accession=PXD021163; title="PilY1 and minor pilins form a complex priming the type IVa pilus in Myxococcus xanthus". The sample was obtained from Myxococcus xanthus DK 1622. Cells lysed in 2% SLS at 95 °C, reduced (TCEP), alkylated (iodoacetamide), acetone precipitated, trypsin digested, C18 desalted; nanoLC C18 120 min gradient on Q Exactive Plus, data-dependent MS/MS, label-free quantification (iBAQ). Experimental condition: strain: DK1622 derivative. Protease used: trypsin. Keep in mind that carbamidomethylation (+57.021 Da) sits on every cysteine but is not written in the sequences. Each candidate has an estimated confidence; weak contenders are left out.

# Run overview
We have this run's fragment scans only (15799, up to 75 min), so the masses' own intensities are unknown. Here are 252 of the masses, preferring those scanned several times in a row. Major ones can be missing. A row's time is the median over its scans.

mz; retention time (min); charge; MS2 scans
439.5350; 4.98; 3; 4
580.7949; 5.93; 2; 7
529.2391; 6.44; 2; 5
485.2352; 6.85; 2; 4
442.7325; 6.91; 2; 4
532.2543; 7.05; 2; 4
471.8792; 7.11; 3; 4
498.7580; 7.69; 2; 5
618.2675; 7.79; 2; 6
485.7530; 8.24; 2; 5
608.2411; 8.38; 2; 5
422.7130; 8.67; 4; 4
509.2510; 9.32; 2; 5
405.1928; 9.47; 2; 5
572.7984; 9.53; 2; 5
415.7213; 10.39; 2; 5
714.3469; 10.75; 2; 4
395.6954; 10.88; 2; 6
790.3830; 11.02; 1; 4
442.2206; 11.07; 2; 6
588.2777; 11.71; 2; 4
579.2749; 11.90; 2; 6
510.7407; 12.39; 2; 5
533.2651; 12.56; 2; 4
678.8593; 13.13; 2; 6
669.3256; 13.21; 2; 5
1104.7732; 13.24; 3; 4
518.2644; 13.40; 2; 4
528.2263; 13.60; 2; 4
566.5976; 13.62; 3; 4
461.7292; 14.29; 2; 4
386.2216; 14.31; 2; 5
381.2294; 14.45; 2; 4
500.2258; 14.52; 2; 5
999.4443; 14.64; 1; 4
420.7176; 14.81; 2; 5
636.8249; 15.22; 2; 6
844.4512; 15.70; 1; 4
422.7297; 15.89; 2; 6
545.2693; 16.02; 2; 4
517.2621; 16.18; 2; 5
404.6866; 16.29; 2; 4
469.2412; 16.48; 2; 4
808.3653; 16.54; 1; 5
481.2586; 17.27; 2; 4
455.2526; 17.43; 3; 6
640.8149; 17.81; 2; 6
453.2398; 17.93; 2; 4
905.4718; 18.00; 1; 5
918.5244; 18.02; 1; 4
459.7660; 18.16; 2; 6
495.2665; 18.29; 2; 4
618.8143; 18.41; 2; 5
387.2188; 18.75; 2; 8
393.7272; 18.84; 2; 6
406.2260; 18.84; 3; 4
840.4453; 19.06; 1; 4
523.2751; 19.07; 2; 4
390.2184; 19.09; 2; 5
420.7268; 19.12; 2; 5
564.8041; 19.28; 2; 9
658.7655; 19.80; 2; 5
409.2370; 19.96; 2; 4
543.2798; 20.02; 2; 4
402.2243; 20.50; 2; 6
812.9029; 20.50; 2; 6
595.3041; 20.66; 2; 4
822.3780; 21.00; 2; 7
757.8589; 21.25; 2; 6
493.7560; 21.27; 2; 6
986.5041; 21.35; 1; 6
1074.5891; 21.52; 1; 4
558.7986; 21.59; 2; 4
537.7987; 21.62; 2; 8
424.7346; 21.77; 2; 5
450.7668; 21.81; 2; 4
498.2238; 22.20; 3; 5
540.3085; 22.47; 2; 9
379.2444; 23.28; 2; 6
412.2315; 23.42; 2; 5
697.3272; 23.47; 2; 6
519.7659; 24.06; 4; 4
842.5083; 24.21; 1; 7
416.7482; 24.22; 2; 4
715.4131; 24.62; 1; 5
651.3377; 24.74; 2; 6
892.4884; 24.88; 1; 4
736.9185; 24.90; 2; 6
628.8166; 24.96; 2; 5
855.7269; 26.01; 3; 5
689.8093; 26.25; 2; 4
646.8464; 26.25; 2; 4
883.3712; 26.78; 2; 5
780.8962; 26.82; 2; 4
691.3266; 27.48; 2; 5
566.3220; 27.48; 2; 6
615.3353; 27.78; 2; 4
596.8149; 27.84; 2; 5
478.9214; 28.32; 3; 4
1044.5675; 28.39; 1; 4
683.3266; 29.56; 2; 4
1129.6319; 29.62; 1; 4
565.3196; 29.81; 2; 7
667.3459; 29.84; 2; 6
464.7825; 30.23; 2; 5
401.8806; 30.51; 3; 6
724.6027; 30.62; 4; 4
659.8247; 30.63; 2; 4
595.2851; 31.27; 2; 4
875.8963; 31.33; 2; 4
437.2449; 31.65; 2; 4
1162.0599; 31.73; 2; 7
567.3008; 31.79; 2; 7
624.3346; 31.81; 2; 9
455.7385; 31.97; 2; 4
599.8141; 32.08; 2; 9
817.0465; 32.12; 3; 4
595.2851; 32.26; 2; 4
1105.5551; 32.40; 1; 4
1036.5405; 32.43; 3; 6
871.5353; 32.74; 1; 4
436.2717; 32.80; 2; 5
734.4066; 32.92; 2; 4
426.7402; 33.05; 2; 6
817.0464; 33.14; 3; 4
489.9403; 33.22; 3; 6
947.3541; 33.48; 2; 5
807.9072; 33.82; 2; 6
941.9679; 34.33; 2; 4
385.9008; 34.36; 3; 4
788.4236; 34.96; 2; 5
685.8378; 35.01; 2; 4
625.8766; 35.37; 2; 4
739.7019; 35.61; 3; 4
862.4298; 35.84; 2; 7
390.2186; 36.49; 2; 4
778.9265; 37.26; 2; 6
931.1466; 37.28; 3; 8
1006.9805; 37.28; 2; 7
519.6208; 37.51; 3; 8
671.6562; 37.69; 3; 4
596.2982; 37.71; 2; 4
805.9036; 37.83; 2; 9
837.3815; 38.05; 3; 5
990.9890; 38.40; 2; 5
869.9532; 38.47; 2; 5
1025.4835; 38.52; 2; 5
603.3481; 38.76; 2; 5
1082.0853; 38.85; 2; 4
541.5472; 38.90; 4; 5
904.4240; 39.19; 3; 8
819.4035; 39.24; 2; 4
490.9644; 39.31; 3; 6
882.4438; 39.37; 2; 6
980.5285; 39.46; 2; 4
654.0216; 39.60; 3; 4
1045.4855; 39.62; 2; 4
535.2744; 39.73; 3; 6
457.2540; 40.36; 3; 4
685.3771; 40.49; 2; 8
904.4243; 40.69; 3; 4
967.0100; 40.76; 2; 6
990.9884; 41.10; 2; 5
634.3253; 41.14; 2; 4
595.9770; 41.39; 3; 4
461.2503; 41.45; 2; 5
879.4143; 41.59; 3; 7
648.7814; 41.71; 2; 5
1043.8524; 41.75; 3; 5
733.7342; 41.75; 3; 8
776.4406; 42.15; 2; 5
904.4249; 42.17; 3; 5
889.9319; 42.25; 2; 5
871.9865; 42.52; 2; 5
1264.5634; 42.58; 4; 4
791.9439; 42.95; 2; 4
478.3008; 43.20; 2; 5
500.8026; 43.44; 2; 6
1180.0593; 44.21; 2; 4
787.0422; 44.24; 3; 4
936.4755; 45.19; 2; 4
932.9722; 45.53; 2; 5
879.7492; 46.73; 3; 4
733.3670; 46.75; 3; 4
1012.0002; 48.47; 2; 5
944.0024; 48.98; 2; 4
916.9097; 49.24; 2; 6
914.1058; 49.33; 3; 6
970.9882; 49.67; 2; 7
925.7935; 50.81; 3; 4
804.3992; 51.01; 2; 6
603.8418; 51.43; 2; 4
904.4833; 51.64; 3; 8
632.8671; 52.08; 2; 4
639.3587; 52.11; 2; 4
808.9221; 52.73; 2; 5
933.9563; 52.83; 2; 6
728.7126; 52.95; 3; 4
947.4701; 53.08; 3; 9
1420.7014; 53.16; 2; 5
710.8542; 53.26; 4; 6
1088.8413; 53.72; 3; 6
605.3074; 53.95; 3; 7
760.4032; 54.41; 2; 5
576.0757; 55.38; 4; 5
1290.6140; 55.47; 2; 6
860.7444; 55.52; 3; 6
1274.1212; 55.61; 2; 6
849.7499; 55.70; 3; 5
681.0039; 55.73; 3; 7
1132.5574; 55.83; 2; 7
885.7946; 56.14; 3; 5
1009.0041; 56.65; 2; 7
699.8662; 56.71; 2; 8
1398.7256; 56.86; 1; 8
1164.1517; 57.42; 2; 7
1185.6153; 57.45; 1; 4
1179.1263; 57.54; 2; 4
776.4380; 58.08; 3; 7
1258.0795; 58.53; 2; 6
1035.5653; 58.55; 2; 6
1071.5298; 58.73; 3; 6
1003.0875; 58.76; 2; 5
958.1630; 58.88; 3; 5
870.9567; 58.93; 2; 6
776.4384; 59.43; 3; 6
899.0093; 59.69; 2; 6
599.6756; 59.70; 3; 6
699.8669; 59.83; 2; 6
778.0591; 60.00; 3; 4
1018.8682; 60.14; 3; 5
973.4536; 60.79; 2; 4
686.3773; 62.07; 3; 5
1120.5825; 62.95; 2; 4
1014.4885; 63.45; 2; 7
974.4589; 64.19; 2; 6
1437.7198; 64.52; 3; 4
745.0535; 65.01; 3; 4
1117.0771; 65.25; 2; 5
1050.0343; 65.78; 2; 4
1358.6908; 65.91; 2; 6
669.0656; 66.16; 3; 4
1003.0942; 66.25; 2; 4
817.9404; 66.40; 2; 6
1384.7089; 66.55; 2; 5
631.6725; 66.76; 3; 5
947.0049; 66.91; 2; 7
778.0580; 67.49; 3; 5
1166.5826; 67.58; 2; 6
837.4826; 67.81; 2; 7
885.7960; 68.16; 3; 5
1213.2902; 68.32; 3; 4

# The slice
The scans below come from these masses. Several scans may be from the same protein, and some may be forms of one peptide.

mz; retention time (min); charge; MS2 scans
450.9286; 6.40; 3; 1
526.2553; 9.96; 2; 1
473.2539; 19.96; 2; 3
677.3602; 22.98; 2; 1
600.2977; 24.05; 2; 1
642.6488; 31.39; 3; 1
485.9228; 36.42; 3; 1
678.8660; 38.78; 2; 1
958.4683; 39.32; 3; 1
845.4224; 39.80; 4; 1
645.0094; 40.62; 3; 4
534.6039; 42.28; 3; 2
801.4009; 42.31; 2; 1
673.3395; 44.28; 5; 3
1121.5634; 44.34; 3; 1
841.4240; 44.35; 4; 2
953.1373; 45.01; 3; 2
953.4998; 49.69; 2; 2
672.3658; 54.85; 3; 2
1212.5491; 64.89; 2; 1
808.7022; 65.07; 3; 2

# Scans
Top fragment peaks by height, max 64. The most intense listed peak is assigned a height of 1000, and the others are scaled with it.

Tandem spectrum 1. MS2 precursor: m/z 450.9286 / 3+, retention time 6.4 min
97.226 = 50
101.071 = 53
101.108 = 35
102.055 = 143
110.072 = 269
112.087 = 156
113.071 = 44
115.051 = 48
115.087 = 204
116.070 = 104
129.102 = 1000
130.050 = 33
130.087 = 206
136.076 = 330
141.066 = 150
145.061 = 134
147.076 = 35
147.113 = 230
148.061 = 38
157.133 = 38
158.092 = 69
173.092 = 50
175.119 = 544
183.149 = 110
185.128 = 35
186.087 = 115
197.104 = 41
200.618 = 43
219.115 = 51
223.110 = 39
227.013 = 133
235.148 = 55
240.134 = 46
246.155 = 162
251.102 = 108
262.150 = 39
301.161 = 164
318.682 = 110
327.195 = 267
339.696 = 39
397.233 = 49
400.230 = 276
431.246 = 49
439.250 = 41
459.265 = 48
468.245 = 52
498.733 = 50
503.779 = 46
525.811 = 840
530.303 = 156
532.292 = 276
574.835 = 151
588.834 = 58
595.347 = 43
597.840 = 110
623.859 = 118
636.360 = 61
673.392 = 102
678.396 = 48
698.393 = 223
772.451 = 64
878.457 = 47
Sequence: SGRPVRPAANGLR [99%]
Marked peaks:
- 525.811: y10 2+
- 175.119: y1
- 532.292: b11 2+
- 327.195: b6 2+
- 698.393: y7
- 301.161: b3
- 112.087: R-NH3 immonium
- 530.303: y5
- 145.061: b2
- 623.859: y12-NH3 2+
- 318.682: b6-NH3 2+
- 158.092: y1-NH3
- 636.360: b6-NH3
- 588.834: b12 2+
- 459.265: y4
- 240.134: internal PAA
- 503.779: b10 2+
- 595.347: y11-NH3 2+

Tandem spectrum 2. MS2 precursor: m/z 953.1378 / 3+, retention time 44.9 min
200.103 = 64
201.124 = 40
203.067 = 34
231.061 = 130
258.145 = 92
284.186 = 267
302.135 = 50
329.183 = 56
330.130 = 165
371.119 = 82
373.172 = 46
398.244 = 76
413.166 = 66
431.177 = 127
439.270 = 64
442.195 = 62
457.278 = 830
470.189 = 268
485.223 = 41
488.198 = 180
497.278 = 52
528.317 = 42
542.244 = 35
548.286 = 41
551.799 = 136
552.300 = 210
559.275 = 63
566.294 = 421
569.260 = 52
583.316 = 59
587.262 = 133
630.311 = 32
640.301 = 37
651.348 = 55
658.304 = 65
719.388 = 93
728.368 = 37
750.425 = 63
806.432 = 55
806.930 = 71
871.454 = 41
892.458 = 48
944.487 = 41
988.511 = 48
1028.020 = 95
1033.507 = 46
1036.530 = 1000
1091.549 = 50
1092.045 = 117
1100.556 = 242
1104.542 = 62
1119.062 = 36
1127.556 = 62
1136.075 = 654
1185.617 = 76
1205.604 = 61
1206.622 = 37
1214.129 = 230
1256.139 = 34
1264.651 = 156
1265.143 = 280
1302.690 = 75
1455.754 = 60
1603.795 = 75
Sequence: DDVTGVAQPSFERPHALGFNTMLQAR [90%]
Marked peaks:
- 1036.530: y18 2+
- 1136.075: y20 2+
- 1265.143: y23 2+ M+1
- 470.189: b5-H2O
- 1100.556: y19 2+
- 1214.129: y22 2+
- 488.198: b5
- 330.130: b3
- 1264.651: y23 2+
- 587.262: b6
- 231.061: b2
- 431.177: b4
- 1092.045: y19-NH3 2+
- 1028.020: y18-NH3 2+
- 719.388: y6
- 258.145: internal VTG
- 1185.617: y21 2+
- 806.930: y14 2+ M+1
- 413.166: b4-H2O
- 658.304: b7
- 200.103: internal AQ
- 559.275: a6
- 1127.556: y20-NH3 2+
- 1205.604: y22-NH3 2+
- 1455.754: y13
- 329.183: internal TGVA
- 806.432: y14 2+
- 569.260: b6-H2O
- 302.135: a3
- 1091.549: y19-H2O 2+
- 373.172: internal DVTG
- 944.487: y16 2+
- 201.124: internal VT
- 640.301: b7-H2O
- 1256.139: y23-NH3 2+
- 203.067: a2
- 630.311: a7

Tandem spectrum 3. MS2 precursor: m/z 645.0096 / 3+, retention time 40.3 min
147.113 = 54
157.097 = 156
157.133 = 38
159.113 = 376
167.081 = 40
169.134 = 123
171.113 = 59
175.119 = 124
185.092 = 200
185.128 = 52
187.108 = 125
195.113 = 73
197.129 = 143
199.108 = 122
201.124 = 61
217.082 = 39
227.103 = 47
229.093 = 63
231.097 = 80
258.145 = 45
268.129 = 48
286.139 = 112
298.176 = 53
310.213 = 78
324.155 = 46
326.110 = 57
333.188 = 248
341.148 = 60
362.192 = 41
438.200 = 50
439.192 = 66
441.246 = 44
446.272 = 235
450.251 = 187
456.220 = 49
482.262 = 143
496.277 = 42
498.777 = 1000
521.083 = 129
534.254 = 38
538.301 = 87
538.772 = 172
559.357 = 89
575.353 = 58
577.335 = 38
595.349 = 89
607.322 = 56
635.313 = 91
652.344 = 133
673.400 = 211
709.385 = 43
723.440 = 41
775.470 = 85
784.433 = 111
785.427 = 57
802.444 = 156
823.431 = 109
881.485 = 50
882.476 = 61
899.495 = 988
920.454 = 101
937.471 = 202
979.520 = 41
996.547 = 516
Sequence: SPTPVLGGNNPPENLIGTR [99%]
Marked peaks:
- 498.777: y9 2+
- 899.495: y8
- 996.547: y9
- 333.188: y3
- 446.272: y4
- 673.400: y6
- 937.471: b10
- 185.092: b2
- 450.251: y8 2+
- 802.444: y7
- 157.097: a2
- 482.262: b5
- 197.129: internal PV
- 175.119: y1
- 169.134: internal PV-CO
- 199.108: internal PT
- 286.139: b3
- 784.433: y7-H2O
- 823.431: b9
- 920.454: b10-NH3
- 559.357: y5
- 595.349: b6
- 538.301: internal PVLGGN
- 310.213: internal PVL
- 195.113: internal PP
- 229.093: internal NN
- 882.476: y8-NH3
- 341.148: internal PEN
- 171.113: internal LG
- 298.176: internal TPV
- 881.485: y8-H2O
- 438.200: internal NPPE
- 268.129: b3-H2O
- 227.103: internal PE
- 324.155: internal PPE
- 258.145: a3
- 441.246: y8-H2O 2+
- 709.385: b8
- 979.520: y9-NH3
- 167.081: b2-H2O
- 577.335: b6-H2O

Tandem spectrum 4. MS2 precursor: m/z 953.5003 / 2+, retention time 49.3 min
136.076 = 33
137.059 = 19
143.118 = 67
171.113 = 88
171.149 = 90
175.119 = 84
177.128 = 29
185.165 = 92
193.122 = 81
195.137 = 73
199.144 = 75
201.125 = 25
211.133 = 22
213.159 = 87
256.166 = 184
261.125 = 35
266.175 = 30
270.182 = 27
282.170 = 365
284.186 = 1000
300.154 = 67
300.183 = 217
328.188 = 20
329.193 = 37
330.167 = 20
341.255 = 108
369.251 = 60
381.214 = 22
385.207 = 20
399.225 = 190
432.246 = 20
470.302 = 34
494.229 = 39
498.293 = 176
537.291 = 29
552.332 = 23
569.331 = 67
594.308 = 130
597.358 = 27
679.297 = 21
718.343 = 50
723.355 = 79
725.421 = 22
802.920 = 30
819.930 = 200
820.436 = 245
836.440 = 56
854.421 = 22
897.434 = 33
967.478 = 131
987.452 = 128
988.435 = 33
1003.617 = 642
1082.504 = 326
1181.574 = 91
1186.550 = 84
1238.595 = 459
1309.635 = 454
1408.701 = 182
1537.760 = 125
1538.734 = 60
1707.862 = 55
Sequence: VVGLEVAGVDMLEGHAGPR [99%]
Marked peaks:
- 1238.595: y12
- 1309.635: y13
- 1082.504: y10
- 399.225: internal VGLE
- 256.166: b3
- 1408.701: y14
- 498.293: b5
- 967.478: y9
- 594.308: y6
- 1537.760: y15
- 341.255: a4
- 1181.574: y11
- 171.149: a2
- 175.119: y1
- 723.355: y7
- 199.144: b2
- 300.154: internal GLE
- 369.251: b4
- 836.440: y8
- 1707.862: y17
- 329.193: y3
- 537.291: y5
- 270.182: internal VGL
- 597.358: b6
- 854.421: y17 2+
- 725.421: b8

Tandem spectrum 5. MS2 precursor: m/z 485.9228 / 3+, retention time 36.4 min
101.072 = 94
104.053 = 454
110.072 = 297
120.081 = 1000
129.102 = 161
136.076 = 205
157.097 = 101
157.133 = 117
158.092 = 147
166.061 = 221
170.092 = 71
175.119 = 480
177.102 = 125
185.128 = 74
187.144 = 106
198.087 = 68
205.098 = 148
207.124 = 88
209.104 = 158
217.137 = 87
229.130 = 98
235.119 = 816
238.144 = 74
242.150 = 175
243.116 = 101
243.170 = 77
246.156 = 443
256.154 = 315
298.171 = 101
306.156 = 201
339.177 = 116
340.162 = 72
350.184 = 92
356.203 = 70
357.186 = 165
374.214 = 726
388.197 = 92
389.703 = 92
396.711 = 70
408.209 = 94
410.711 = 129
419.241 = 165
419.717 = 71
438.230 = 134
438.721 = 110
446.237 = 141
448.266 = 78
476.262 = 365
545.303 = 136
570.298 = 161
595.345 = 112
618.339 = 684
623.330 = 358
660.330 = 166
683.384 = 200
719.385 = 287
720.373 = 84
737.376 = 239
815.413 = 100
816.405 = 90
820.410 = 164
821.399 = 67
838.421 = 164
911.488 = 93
Sequence: PHALGFNTMLQAR [99%]
Marked peaks:
- 120.081: F immonium
- 235.119: b2
- 374.214: y3
- 618.339: y5
- 175.119: y1
- 104.053: M immonium
- 246.156: y2
- 476.262: b5
- 623.330: b6
- 110.072: H immonium
- 719.385: y6
- 737.376: b7
- 306.156: b3
- 242.150: internal LQ
- 419.241: b4
- 357.186: y3-NH3
- 838.421: b8
- 820.410: b8-H2O
- 209.104: internal HA
- 205.098: internal GF
- 158.092: y1-NH3
- 410.711: b8-H2O 2+
- 177.102: internal GF-CO
- 157.133: internal AL-CO
- 815.413: y7-H2O
- 229.130: y2-NH3
- 101.072: Q immonium
- 408.209: y7-H2O 2+
- 816.405: y7-NH3
- 207.124: a2
- 448.266: a5
- 185.128: internal AL
- 419.717: b8 2+
- 356.203: y3-H2O
- 821.399: b8-NH3

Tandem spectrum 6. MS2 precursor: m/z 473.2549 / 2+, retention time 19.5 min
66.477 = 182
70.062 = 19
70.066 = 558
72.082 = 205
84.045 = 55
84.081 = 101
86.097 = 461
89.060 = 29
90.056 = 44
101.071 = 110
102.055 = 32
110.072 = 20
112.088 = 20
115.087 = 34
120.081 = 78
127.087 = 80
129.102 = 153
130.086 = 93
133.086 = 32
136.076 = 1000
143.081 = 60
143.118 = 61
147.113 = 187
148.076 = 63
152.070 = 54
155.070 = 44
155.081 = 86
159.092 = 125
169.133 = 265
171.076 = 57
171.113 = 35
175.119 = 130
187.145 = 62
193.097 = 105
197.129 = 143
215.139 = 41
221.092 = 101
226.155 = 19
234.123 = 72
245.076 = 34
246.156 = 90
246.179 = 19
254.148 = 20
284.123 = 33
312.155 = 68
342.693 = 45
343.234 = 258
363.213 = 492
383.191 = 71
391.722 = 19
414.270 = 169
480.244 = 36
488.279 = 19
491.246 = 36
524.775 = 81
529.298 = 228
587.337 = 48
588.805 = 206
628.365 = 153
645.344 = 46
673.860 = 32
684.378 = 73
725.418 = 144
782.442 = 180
Sequence: YGPVDAPVK [99%]
Marked peaks:
- 136.076: Y immonium
- 70.066: P immonium
- 363.213: y7 2+
- 169.133: internal PV-CO
- 343.234: y3
- 529.298: y5
- 72.082: V immonium
- 147.113: y1
- 782.442: y8
- 414.270: y4
- 628.365: y6
- 129.102: y1-H2O
- 725.418: y7
- 197.129: internal PV
- 193.097: a2
- 84.081: K-NH3 immonium
- 221.092: b2
- 130.086: y1-NH3
- 155.081: internal GP
- 127.087: internal GP-CO
- 383.191: internal PVDA
- 312.155: internal PVD
- 480.244: internal PVDAP
- 284.123: internal DAP
- 254.148: internal GPV
- 391.722: y8 2+
- 246.179: y2

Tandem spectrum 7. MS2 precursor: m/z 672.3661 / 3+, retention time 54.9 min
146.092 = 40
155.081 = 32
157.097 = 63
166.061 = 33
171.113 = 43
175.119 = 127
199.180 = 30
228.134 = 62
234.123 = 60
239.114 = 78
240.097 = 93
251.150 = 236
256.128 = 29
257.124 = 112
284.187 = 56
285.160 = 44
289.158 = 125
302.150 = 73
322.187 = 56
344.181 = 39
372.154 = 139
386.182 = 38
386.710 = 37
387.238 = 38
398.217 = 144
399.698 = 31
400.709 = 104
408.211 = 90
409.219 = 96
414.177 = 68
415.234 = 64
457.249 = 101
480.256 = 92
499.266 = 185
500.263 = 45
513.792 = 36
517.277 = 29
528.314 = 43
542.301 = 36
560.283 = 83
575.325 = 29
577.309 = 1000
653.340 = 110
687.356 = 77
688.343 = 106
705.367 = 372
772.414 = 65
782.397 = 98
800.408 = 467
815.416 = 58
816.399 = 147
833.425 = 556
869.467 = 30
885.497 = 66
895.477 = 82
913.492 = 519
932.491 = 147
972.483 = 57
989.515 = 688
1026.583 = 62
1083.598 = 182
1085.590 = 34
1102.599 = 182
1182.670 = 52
Sequence: LHFTPGFIIGVQQPASFR [50%] or LHFTPGFILGVQQPASFR [50%]
Marked peaks for the leading candidate:
- 577.309: y5
- 989.515: y9
- 833.425: y7
- 913.492: b8
- 800.408: b7
- 705.367: y6
- 251.150: b2
- 499.266: b4
- 1102.599: y10
- 1083.598: b10
- 932.491: y8
- 816.399: y7-NH3
- 398.217: b3
- 175.119: y1
- 289.158: y5 2+
- 257.124: internal QQ
- 653.340: b6
- 688.343: y6-NH3
- 400.709: b7 2+
- 457.249: b8 2+
- 782.397: b7-H2O
- 409.219: y3
- 480.256: y4
- 408.211: y7-H2O 2+
- 560.283: y5-NH3
- 895.477: b8-H2O
- 687.356: y6-H2O
- 302.150: internal PGF
- 885.497: a8
- 772.414: a7
- 415.234: internal PGFI
- 157.097: internal GV
- 228.134: internal VQ
- 1026.583: b9
- 815.416: y7-H2O
- 972.483: y9-NH3
- 322.187: y2
- 1182.670: b11
- 528.314: internal PGFII
- 171.113: internal IG
- 344.181: y6-H2O 2+
- 386.182: internal HFT
- 513.792: b9 2+
- 542.301: b10 2+
- 155.081: internal PG
- 256.128: internal TPG

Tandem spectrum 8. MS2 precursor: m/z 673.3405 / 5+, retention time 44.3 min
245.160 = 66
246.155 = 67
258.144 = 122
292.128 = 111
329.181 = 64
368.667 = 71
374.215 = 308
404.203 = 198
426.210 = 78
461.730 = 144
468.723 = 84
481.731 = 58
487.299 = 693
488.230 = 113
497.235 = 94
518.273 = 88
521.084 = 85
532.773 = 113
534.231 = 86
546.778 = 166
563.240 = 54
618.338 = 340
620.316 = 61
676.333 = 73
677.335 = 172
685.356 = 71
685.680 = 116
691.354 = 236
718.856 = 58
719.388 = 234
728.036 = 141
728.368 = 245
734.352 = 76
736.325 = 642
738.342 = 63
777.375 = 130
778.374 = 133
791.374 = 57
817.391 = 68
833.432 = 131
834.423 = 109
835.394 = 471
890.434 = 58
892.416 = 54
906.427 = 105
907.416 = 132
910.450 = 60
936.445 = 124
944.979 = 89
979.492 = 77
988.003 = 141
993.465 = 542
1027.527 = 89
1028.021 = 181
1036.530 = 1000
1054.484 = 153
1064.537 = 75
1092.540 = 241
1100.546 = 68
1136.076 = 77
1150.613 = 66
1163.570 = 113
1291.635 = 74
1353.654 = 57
Relative to scan 2, the neutral mass is about 505.27 Da heavier. The peaks in common include that scan's y6, y18 2+ and y20 2+. Moved by the same mass: scan 2's b2 to 736.325 (b6 here), b3 to 835.394 (b7 here), b4 to 936.445 (b8 here), b5 to 993.465 (b9 here), b6 to 1092.540 (b10 here).
Sequence: TTFRDDVTGVAQPSFERPHALGFNTMLQAR [99%]
Marked peaks:
- 1036.530: y18 2+
- 487.299: y4
- 736.325: b6
- 993.465: b9
- 835.394: b7
- 618.338: y5
- 374.215: y3
- 1092.540: b10
- 691.354: y18 3+
- 719.388: y6
- 1028.021: y18-NH3 2+
- 988.003: y17 2+
- 833.432: y7
- 936.445: b8
- 258.144: internal VTG
- 488.230: b9-H2O 2+
- 1163.570: b11
- 497.235: b9 2+
- 1027.527: y18-H2O 2+
- 534.231: internal FRDD
- 468.723: b8 2+
- 979.492: y17-NH3 2+
- 1136.076: y20 2+
- 1064.537: a10
- 1291.635: b12
- 368.667: b6 2+
- 817.391: b7-H2O
- 246.155: y2
- 1150.613: y10
- 329.181: internal TGVA

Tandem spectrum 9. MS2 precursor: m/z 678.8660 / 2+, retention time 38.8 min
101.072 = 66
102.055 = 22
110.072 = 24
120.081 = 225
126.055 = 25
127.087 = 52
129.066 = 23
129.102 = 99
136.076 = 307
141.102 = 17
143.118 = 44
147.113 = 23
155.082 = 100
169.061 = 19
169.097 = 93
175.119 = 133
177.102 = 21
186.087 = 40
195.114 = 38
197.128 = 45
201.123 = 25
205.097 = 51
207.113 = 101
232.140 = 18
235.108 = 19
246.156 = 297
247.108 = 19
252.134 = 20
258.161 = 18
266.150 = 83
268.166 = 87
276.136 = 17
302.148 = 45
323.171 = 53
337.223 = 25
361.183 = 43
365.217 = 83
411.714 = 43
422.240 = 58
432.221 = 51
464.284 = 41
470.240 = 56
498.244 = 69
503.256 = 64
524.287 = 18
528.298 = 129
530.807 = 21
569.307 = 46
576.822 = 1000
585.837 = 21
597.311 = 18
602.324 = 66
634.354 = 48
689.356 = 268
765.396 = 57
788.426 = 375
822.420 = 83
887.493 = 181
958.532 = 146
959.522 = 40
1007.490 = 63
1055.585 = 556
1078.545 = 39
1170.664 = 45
Sequence: FGPPAVVSVAGEAR [99%]
Marked peaks:
- 576.822: y12 2+
- 1055.585: y11
- 788.426: y8
- 246.156: y2
- 689.356: y7
- 120.081: F immonium
- 887.493: y9
- 958.532: y10
- 175.119: y1
- 528.298: y11 2+
- 155.082: internal GP
- 169.097: internal PA
- 268.166: internal PAV
- 266.150: internal PPA
- 365.217: internal PPAV
- 101.072: internal AG-CO
- 602.324: y6
- 503.256: y5
- 470.240: b5
- 323.171: internal GPPA
- 127.087: internal GP-CO
- 432.221: y4
- 205.097: b2
- 569.307: b6
- 302.148: b3
- 464.284: internal PPAVV
- 195.114: internal PP
- 129.066: internal AG
- 102.055: E immonium
- 177.102: a2
- 252.134: internal GPP
- 141.102: internal PA-CO
Probably co-isolated: AYGGGVFFQEGSNYGVAGQGPAVHDAR (4+), giving b2 235.108, y3 361.183, y4 498.244, y5 597.311, y7 765.396, y8 822.420, y11 1078.545

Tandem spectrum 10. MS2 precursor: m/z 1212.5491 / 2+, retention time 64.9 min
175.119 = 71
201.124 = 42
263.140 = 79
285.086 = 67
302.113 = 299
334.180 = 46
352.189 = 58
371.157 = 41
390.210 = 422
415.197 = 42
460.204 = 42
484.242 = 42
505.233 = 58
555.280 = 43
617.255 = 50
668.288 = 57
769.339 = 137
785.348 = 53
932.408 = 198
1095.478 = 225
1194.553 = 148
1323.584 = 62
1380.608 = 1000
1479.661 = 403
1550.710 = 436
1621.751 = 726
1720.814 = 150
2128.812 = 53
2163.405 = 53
Sequence: WDLSDSVAAVGEVYYTYDTNR [99%]
Marked peaks:
- 1380.608: y11
- 1621.751: y14
- 1550.710: y13
- 390.210: y3
- 1479.661: y12
- 302.113: b2
- 1095.478: y8
- 932.408: y7
- 1720.814: y15
- 1194.553: y9
- 769.339: y6
- 263.140: internal VY
- 175.119: y1
- 1323.584: y10
- 505.233: y4
- 785.348: b7-H2O
- 617.255: b5
- 415.197: b3
- 201.124: internal LS

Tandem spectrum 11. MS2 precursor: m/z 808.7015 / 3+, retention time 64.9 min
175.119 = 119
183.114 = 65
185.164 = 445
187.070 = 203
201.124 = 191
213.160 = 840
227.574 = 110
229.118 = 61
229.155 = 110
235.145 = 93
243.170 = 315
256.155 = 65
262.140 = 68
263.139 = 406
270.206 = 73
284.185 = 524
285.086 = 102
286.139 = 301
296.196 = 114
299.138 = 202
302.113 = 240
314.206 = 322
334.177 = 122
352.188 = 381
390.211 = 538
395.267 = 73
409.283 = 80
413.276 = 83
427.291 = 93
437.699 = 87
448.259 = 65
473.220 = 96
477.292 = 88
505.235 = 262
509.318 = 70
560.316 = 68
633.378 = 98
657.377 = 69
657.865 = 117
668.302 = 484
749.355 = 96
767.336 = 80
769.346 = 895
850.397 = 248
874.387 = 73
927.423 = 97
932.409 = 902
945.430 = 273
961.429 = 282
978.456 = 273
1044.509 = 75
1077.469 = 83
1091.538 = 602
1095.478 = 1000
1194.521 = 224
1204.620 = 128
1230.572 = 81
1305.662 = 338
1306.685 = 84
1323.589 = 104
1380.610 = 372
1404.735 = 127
The same neutral mass as scan 10, at another charge and at about the same time. Recurring here: that scan's y1, y3, y4, y6, y7, y8, y10 and y11.
Sequence: WDLSDSVAAVGEVYYTYDTNR [99%]
Marked peaks:
- 1095.478: y8
- 932.409: y7
- 769.346: y6
- 390.211: y3
- 668.302: y5
- 263.139: internal VY
- 1380.610: y11
- 286.139: internal VGE
- 945.430: b9
- 505.235: y4
- 302.113: b2
- 1194.521: y9
- 187.070: internal GE
- 201.124: internal LS
- 175.119: y1
- 1323.589: y10
- 927.423: b9-H2O
- 235.145: internal VY-CO
- 1077.469: y8-H2O
- 1230.572: b12
- 767.336: y13-NH3 2+
- 1044.509: b10
- 874.387: b8
- 183.114: internal LS-H2O
- 229.118: internal DL
Probably co-isolated: VLVTLLQTMQDLDK (2+), giving b2 213.160, y2 262.140, b4 413.276, y7 850.397, y8 978.456, y9 1091.538, y10 1204.620, y12 1404.735

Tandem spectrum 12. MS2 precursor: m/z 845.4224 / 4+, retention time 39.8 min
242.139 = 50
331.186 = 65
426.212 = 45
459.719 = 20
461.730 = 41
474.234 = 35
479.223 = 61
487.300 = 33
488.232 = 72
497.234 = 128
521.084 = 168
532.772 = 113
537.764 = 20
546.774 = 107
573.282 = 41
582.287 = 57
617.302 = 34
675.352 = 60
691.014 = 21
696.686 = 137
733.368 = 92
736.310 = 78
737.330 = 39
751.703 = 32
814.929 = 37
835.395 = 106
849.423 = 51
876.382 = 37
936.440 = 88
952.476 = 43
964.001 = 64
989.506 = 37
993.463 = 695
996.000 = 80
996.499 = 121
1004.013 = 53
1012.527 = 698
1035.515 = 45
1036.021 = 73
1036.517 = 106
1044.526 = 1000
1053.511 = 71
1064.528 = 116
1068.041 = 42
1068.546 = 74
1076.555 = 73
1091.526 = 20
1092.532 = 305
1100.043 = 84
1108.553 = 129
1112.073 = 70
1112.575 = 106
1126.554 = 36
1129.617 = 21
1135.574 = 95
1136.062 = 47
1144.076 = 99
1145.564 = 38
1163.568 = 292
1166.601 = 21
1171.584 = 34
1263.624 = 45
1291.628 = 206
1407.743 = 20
Relative to scan 8, the neutral mass is about 15.99 Da heavier. The peaks in common include scan 8's b7, b8, b9, b9 2+, b10, b11, b12 and y4. Moved by the same mass, divided by the ion's charge: that scan's y7 to 849.423, y10 to 1166.601, y17 2+ to 996.000, y18 2+ to 1044.526, y18 3+ to 696.686.
Sequence: TTFRDDVTGVAQPSFERPHALGFNTM(+15.99)LQAR [90%]
Marked peaks:
- 1044.526: y18 2+
- 1012.527: y18-CH4SO 2+
- 993.463: b9
- 1092.532: b10
- 1163.568: b11
- 1291.628: b12
- 696.686: y18 3+
- 1108.553: y19 2+
- 497.234: b9 2+
- 996.499: y8
- 546.774: b10 2+
- 1036.517: y18-NH3 2+ M+1
- 1112.575: y20-CH4SO 2+ M+1
- 835.395: b7
- 1144.076: y20 2+
- 1135.574: a11
- 936.440: b8
- 1100.043: y19-NH3 2+
- 996.000: y17 2+
- 1036.021: y18-NH3 2+
- 1076.555: y19-CH4SO 2+
- 488.232: b9-H2O 2+
- 1053.511: y9
- 1112.073: y20-CH4SO 2+
- 964.001: y17-CH4SO 2+
- 582.287: b11 2+
- 849.423: y7
- 1263.624: y23-H2O 2+
- 952.476: y16 2+
- 573.282: b11-H2O 2+
- 1145.564: b11-H2O
- 617.302: y5-NH3
- 487.300: y4
- 1166.601: y10
- 459.719: b8-H2O 2+
- 537.764: b10-H2O 2+
- 1407.743: y13-CH4SO

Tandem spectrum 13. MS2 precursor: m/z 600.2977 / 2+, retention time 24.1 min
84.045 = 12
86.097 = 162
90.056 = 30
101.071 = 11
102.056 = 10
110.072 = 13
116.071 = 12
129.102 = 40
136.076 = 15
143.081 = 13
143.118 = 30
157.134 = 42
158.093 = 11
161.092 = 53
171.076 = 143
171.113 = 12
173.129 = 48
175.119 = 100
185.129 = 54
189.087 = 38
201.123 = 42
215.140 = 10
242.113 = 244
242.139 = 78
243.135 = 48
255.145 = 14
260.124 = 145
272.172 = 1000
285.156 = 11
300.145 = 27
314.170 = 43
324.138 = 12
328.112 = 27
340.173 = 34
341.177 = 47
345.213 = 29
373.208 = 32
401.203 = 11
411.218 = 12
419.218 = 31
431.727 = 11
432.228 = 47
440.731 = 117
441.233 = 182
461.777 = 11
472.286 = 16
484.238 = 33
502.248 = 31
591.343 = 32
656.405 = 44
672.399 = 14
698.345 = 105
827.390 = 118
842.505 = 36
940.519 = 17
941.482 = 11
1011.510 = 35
Sequence: TSALEVPDDPR [99%]
Marked peaks:
- 272.172: y2
- 242.113: b3-H2O
- 86.097: L/I immonium
- 260.124: b3
- 171.076: b2-H2O
- 827.390: y7
- 698.345: y6
- 175.119: y1
- 185.129: internal AL
- 161.092: a2
- 243.135: internal LE
- 314.170: internal ALE
- 157.134: internal AL-CO
- 189.087: b2
- 1011.510: y9
- 484.238: b5-H2O
- 373.208: b4
- 502.248: b5
- 345.213: a4
- 300.145: y5 2+
- 328.112: internal PDD
- 255.145: y2-NH3
- 84.045: E-H2O immonium
- 401.203: internal SALE
- 158.093: y1-NH3
- 102.056: E immonium
- 215.140: internal LE-CO

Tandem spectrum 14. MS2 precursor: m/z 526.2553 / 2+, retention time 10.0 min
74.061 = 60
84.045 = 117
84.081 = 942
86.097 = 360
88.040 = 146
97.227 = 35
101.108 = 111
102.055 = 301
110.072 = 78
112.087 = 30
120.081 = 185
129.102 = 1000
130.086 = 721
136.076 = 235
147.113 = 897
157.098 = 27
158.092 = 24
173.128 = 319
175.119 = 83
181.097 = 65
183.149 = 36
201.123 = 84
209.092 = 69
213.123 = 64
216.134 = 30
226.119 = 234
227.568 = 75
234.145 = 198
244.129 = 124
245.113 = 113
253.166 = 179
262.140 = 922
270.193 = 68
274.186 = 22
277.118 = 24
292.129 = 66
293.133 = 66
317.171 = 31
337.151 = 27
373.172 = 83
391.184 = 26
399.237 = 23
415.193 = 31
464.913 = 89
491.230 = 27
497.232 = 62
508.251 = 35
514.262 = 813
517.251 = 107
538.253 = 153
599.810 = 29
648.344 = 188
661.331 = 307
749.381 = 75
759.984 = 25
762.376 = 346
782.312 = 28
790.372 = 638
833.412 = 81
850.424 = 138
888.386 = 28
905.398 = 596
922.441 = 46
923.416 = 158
Sequence: IREDFEDK [99%]
Marked peaks:
- 129.102: y1-H2O
- 84.081: K-NH3 immonium
- 262.140: y2
- 147.113: y1
- 514.262: b4
- 130.086: y1-NH3
- 790.372: b6
- 905.398: b7
- 86.097: L/I immonium
- 762.376: a6
- 661.331: b5
- 102.055: E immonium
- 120.081: F immonium
- 253.166: b2-NH3
- 538.253: y4
- 88.040: D immonium
- 244.129: y2-H2O
- 84.045: E-H2O immonium
- 245.113: y2-NH3
- 101.108: K immonium
- 517.251: precursor-H2O 2+
- 373.172: y3-H2O
- 270.193: b2
- 497.232: b4-NH3
- 112.087: R-NH3 immonium
- 888.386: b7-NH3
- 782.312: y6
- 391.184: y3
- 277.118: internal FE
- 399.237: b3

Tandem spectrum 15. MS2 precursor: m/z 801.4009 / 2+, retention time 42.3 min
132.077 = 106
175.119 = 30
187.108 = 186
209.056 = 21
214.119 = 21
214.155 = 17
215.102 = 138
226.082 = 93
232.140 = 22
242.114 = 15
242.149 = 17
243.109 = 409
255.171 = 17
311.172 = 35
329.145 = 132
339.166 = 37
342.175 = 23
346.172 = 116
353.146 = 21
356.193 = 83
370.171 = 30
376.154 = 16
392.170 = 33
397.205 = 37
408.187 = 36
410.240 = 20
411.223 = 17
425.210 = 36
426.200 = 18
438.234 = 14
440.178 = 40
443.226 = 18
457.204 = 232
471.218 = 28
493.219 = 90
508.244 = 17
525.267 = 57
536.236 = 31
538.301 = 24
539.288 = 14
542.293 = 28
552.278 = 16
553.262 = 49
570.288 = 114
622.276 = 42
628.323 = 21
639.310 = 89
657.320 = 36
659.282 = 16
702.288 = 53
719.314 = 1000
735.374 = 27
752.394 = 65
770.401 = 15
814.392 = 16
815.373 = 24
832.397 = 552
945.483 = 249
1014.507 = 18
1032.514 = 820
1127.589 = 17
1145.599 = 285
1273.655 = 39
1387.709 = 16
Sequence: DVNQLSILPETCGR [99%]
Marked peaks:
- 719.314: y6
- 1032.514: y9
- 832.397: y7
- 243.109: internal NQ
- 1145.599: y10
- 945.483: y8
- 457.204: b4
- 187.108: a2
- 215.102: b2
- 329.145: b3
- 570.288: b5
- 493.219: y4
- 639.310: b6-H2O
- 356.193: internal NQL
- 752.394: b7-H2O
- 702.288: y6-NH3
- 553.262: b5-NH3
- 440.178: b4-NH3
- 1273.655: y11
- 408.187: y7-NH3 2+
- 657.320: b6
- 392.170: y3
- 175.119: y1
- 542.293: a5
- 735.374: y13-NH3 2+
- 815.373: y7-NH3
- 342.175: internal VNQ
- 232.140: y2
- 628.323: y11-H2O 2+
- 214.119: internal VN
- 443.226: internal NQLS
- 1014.507: y9-H2O
- 1127.589: y10-H2O
- 214.155: internal QL-CO
- 508.244: y9-NH3 2+
- 242.149: internal QL
- 814.392: y7-H2O
- 1387.709: y12
- 552.278: b5-H2O
- 770.401: b7

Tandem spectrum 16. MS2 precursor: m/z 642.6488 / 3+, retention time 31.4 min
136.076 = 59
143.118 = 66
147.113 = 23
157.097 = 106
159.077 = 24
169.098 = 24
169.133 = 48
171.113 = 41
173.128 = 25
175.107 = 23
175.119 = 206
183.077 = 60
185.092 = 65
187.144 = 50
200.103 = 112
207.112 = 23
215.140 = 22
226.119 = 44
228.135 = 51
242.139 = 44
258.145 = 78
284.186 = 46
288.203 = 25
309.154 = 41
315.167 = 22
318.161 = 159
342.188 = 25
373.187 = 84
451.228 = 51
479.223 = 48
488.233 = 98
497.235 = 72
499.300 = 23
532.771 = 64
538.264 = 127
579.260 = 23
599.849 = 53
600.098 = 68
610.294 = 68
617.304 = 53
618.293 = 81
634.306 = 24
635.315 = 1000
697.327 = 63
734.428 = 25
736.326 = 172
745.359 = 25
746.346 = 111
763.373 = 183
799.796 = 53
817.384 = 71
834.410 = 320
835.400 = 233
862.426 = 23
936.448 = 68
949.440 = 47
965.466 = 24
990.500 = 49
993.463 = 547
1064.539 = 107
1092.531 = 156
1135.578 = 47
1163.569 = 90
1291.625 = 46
Relative to scan 8, the neutral mass is about 1436.74 Da lighter. The peaks in common include scan 8's b6, b7, b8, b9, b9 2+, b10, b11 and b12. Moved by the same mass, divided by the ion's charge: scan 8's y18 2+ to 318.161 (y5 2+ here).
Sequence: TTFRDDVTGVAQPSFER [99%]
Marked peaks:
- 635.315: y5
- 993.463: b9
- 834.410: y7
- 835.400: b7
- 175.119: y1
- 763.373: y6
- 736.326: b6
- 318.161: y5 2+
- 1092.531: b10
- 538.264: y4
- 200.103: internal AQ
- 746.346: y6-NH3
- 1064.539: a10
- 157.097: internal GV
- 488.233: b9-H2O 2+
- 1163.569: b11
- 373.187: y6-H2O 2+
- 618.293: y5-NH3
- 258.145: internal VTG
- 497.235: b9 2+
- 817.384: b7-H2O
- 936.448: b8
- 143.118: internal VA-CO
- 185.092: b2-H2O
- 617.304: y5-H2O
- 228.135: internal GVA
- 451.228: y3
- 990.500: y9
- 1135.578: a11
- 1291.625: b12
- 226.119: y3 2+
- 309.154: y5-H2O 2+
- 171.113: internal VA
- 745.359: y6-H2O
- 965.466: a9
- 159.077: internal TG
- 175.107: a2
- 862.426: y15 2+

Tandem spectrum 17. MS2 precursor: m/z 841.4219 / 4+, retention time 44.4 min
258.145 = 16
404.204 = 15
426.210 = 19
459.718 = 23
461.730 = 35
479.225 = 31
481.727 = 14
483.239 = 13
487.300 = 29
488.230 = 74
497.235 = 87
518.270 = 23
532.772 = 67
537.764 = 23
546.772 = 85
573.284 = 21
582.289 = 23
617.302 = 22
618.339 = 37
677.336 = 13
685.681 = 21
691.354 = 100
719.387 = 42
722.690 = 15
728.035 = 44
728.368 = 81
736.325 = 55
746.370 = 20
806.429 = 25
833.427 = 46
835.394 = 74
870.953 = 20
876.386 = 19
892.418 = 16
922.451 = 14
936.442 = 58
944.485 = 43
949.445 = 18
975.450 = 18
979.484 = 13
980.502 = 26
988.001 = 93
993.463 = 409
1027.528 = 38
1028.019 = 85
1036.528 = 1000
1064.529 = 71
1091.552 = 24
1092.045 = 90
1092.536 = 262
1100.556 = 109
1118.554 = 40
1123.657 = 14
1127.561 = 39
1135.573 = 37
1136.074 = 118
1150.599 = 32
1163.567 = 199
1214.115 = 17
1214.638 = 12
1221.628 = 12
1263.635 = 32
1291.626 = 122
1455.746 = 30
The same neutral mass as scan 8, in a different charge state and at about the same time. Recurring here: scan 8's y5, y6, y7, y10, y17 2+, y18 2+, y18 3+ and y20 2+.
Sequence: TTFRDDVTGVAQPSFERPHALGFNTMLQAR [99%]
Marked peaks:
- 1036.528: y18 2+
- 993.463: b9
- 1092.536: b10
- 1163.567: b11
- 1291.626: b12
- 1136.074: y20 2+
- 1100.556: y19 2+
- 691.354: y18 3+
- 988.001: y17 2+
- 1092.045: y19-NH3 2+
- 497.235: b9 2+
- 546.772: b10 2+
- 1028.019: y18-NH3 2+
- 835.394: b7
- 488.230: b9-H2O 2+
- 1064.529: a10
- 936.442: b8
- 736.325: b6
- 833.427: y7
- 944.485: y16 2+
- 719.387: y6
- 1127.561: y20-NH3 2+
- 1027.528: y18-H2O 2+
- 1135.573: a11
- 618.339: y5
- 1263.635: a12
- 1150.599: y10
- 1455.746: y13
- 487.300: y4
- 980.502: y8
- 806.429: y14 2+
- 1091.552: y19-H2O 2+
- 582.289: b11 2+
- 459.718: b8-H2O 2+
- 537.764: b10-H2O 2+
- 617.302: internal PSFER
- 573.284: b11-H2O 2+
- 870.953: y15 2+
- 975.450: b9-H2O
- 1214.115: y22 2+
- 258.145: internal VTG
- 979.484: y17-NH3 2+
- 1221.628: y11

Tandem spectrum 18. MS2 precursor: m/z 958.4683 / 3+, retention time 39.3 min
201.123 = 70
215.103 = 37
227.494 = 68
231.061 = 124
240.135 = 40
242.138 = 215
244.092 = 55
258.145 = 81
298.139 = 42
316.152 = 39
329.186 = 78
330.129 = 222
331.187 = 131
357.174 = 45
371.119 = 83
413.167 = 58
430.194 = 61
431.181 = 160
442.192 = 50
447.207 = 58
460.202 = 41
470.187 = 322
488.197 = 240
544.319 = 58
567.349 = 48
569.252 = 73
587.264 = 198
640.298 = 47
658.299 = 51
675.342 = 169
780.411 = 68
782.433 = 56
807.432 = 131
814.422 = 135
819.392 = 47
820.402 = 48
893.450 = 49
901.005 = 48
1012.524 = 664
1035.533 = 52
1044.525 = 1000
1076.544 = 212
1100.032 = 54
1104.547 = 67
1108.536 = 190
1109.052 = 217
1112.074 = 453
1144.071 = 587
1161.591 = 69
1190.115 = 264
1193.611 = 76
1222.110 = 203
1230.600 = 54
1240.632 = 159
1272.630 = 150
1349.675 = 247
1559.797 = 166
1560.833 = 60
Compared with scan 2, this peptide measures about 15.99 Da heavier. Recurring here: that scan's b2, b3, b4, b5, b6 and b7. Shifted by that mass, divided by the ion's charge: that scan's y14 2+ to 814.422, y18 2+ to 1044.525, y19 2+ to 1108.536, y20 2+ to 1144.071, y21 2+ to 1193.611.
Sequence: DDVTGVAQPSFERPHALGFNTM(+15.99)LQAR [90%]
Marked peaks:
- 1044.525: y18 2+
- 1012.524: y18-CH4SO 2+
- 1144.071: y20 2+
- 1112.074: y20-CH4SO 2+
- 470.187: b5-H2O
- 1190.115: y22-CH4SO 2+
- 488.197: b5
- 330.129: b3
- 1222.110: y22 2+
- 587.264: b6
- 1108.536: y19 2+
- 431.181: b4
- 1240.632: y23-CH4SO 2+
- 1272.630: y23 2+
- 814.422: y14 2+
- 231.061: b2
- 258.145: internal VTG
- 1193.611: y21 2+
- 569.252: b6-H2O
- 201.123: internal VT
- 413.167: b4-H2O
- 1100.032: y19-NH3 2+
- 1035.533: y18-H2O 2+
- 658.299: b7
- 640.298: b7-H2O
- 460.202: a5
- 240.135: internal VTG-H2O
- 215.103: internal DV

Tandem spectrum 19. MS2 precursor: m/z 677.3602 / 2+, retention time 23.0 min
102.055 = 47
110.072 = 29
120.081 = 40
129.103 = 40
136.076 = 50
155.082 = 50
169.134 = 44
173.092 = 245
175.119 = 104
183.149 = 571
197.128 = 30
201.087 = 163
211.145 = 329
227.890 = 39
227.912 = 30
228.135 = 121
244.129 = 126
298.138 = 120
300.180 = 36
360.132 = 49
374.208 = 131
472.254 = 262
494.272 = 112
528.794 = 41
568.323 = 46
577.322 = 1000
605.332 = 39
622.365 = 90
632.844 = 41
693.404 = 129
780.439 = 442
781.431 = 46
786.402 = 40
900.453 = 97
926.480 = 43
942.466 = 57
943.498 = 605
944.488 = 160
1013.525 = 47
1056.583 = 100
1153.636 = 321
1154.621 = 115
Sequence: AEPIYSAKATFR [99%]
Marked peaks:
- 577.322: y10 2+
- 943.498: y8
- 183.149: internal PI-CO
- 780.439: y7
- 211.145: internal PI
- 1153.636: y10
- 472.254: y8 2+
- 173.092: a2
- 201.087: b2
- 374.208: internal PIY
- 693.404: y6
- 298.138: b3
- 494.272: y4
- 175.119: y1
- 1056.583: y9
- 622.365: y5
- 136.076: Y immonium
- 102.055: E immonium
- 926.480: y8-NH3
- 528.794: y9 2+
- 120.081: F immonium

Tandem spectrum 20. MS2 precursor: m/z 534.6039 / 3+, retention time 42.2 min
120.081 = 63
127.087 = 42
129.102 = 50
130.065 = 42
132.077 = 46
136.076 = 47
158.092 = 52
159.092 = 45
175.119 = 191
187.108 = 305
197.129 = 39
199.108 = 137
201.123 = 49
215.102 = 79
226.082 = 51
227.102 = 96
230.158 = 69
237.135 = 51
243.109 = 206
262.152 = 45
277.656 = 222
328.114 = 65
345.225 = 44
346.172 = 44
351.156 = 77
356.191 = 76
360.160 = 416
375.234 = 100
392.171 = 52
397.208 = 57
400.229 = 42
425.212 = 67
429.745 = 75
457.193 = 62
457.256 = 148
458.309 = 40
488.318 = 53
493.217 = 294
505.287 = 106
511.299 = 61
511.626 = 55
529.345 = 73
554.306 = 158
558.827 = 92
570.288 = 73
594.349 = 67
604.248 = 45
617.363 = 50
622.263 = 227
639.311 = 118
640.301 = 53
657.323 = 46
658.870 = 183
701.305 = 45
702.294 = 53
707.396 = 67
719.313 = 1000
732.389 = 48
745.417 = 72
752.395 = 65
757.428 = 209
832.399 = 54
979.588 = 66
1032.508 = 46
Same neutral mass as scan 15, in a different charge state and at about the same time. Shared peaks include scan 15's b5, b6, y1, y3, y4, y6, y7 and y9.
Sequence: DVNQLSILPETCGR [99%]
Marked peaks:
- 719.313: y6
- 360.160: y6 2+
- 187.108: a2
- 493.217: y4
- 622.263: y5
- 243.109: internal NQ
- 175.119: y1
- 199.108: internal PE-CO
- 639.311: b6-H2O
- 227.102: internal PE
- 215.102: b2
- 351.156: y6-H2O 2+
- 356.191: internal NQL
- 570.288: b5
- 752.395: b7-H2O
- 832.399: y7
- 702.294: y6-NH3
- 158.092: y1-NH3
- 392.171: y3
- 201.123: internal LS
- 1032.508: y9
- 657.323: b6
- 701.305: y6-H2O
- 604.248: y5-H2O

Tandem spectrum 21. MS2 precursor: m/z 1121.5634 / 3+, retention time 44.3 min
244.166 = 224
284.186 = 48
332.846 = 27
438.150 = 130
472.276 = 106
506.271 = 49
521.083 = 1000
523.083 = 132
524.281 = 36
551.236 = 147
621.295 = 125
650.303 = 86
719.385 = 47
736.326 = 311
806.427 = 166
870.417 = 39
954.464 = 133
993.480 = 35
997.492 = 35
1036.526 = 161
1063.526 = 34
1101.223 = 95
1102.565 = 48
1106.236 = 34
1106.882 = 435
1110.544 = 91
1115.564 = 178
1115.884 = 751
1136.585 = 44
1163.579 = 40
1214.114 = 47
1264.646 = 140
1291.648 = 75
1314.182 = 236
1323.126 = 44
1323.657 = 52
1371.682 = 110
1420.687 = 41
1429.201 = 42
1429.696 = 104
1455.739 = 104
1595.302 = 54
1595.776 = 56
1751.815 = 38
The same neutral mass as scan 8, at another charge and at about the same time. Shared peaks include scan 8's b6, b11, b12, y6 and y18 2+.
Sequence: TTFRDDVTGVAQPSFERPHALGFNTMLQAR [90%]
Marked peaks:
- 1115.884: precursor-NH3 3+
- 736.326: b6
- 1314.182: y24 2+
- 1115.564: precursor-H2O 3+
- 806.427: y14 2+
- 1036.526: y18 2+
- 1264.646: y23 2+
- 954.464: b17 2+
- 621.295: b5
- 1371.682: y25 2+
- 1429.696: b26-H2O 2+
- 1455.739: y13
- 1291.648: b12
- 506.271: b4
- 719.385: y6
- 1214.114: y22 2+
- 1429.201: y26 2+
- 1420.687: y26-NH3 2+
- 1163.579: b11
- 1751.815: b16

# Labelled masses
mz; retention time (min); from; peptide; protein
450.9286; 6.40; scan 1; SGRPVRPAANGLR; Vitamin K epoxide reductase family/thioredoxin domain protein (Q1CYQ9)
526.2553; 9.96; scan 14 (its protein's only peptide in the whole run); IREDFEDK; Adventurous gliding motility protein CglF (Q1D2U7) (rests on one peptide)
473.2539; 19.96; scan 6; YGPVDAPVK; Vitamin K epoxide reductase family/thioredoxin domain protein (Q1CYQ9)
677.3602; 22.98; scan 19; AEPIYSAKATFR; DUF1302 domain-containing protein (Q1D8Z5)
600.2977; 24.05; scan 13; TSALEVPDDPR; Uncharacterized protein (Q1D0I8)
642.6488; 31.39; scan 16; TTFRDDVTGVAQPSFER; DUF1302 domain-containing protein (Q1D8Z5)
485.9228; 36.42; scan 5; PHALGFNTMLQAR; DUF1302 domain-containing protein (Q1D8Z5)
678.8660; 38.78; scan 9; FGPPAVVSVAGEAR; Uncharacterized protein (Q1D0I8)
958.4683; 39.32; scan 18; DDVTGVAQPSFERPHALGFNTM(+15.99)LQAR; DUF1302 domain-containing protein (Q1D8Z5)
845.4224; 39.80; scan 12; TTFRDDVTGVAQPSFERPHALGFNTM(+15.99)LQAR; DUF1302 domain-containing protein (Q1D8Z5)
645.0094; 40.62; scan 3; SPTPVLGGNNPPENLIGTR; DUF1302 domain-containing protein (Q1D8Z5)
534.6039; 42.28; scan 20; DVNQLSILPETCGR; DUF1302 domain-containing protein (Q1D8Z5)
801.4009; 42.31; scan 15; DVNQLSILPETCGR; DUF1302 domain-containing protein (Q1D8Z5)
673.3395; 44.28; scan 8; TTFRDDVTGVAQPSFERPHALGFNTMLQAR; DUF1302 domain-containing protein (Q1D8Z5)
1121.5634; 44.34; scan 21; TTFRDDVTGVAQPSFERPHALGFNTMLQAR; DUF1302 domain-containing protein (Q1D8Z5)
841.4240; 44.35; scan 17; TTFRDDVTGVAQPSFERPHALGFNTMLQAR; DUF1302 domain-containing protein (Q1D8Z5)
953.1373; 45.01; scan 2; DDVTGVAQPSFERPHALGFNTMLQAR; DUF1302 domain-containing protein (Q1D8Z5)
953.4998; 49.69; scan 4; VVGLEVAGVDMLEGHAGPR; rimK
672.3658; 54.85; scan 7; LHFTPGFIIGVQQPASFR (I or L uncertain); DUF1302 domain-containing protein (Q1D8Z5)
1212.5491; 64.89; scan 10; WDLSDSVAAVGEVYYTYDTNR; DUF1302 domain-containing protein (Q1D8Z5)
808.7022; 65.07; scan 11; WDLSDSVAAVGEVYYTYDTNR; DUF1302 domain-containing protein (Q1D8Z5)

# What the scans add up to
- Scans 1 and 6: 2 peptides of Vitamin K epoxide reductase family/thioredoxin domain protein (MXAN_6339, Q1CYQ9). These scans cover residues 90-102 and 259-267 of its 461 residues.
- Scans 2, 3, 5, 7, 8, 10, 11, 12, 15, 16, 17, 18, 19, 20 and 21: 9 peptides of DUF1302 domain-containing protein (MXAN_2659, Q1D8Z5). These scans cover residues 386-422, 428-441 and 448-510 of its 511 residues.
- Scans 9 and 13: 2 peptides of Uncharacterized protein (MXAN_5697, Q1D0I8). These scans cover residues 124-134 and 205-218 of its 259 residues.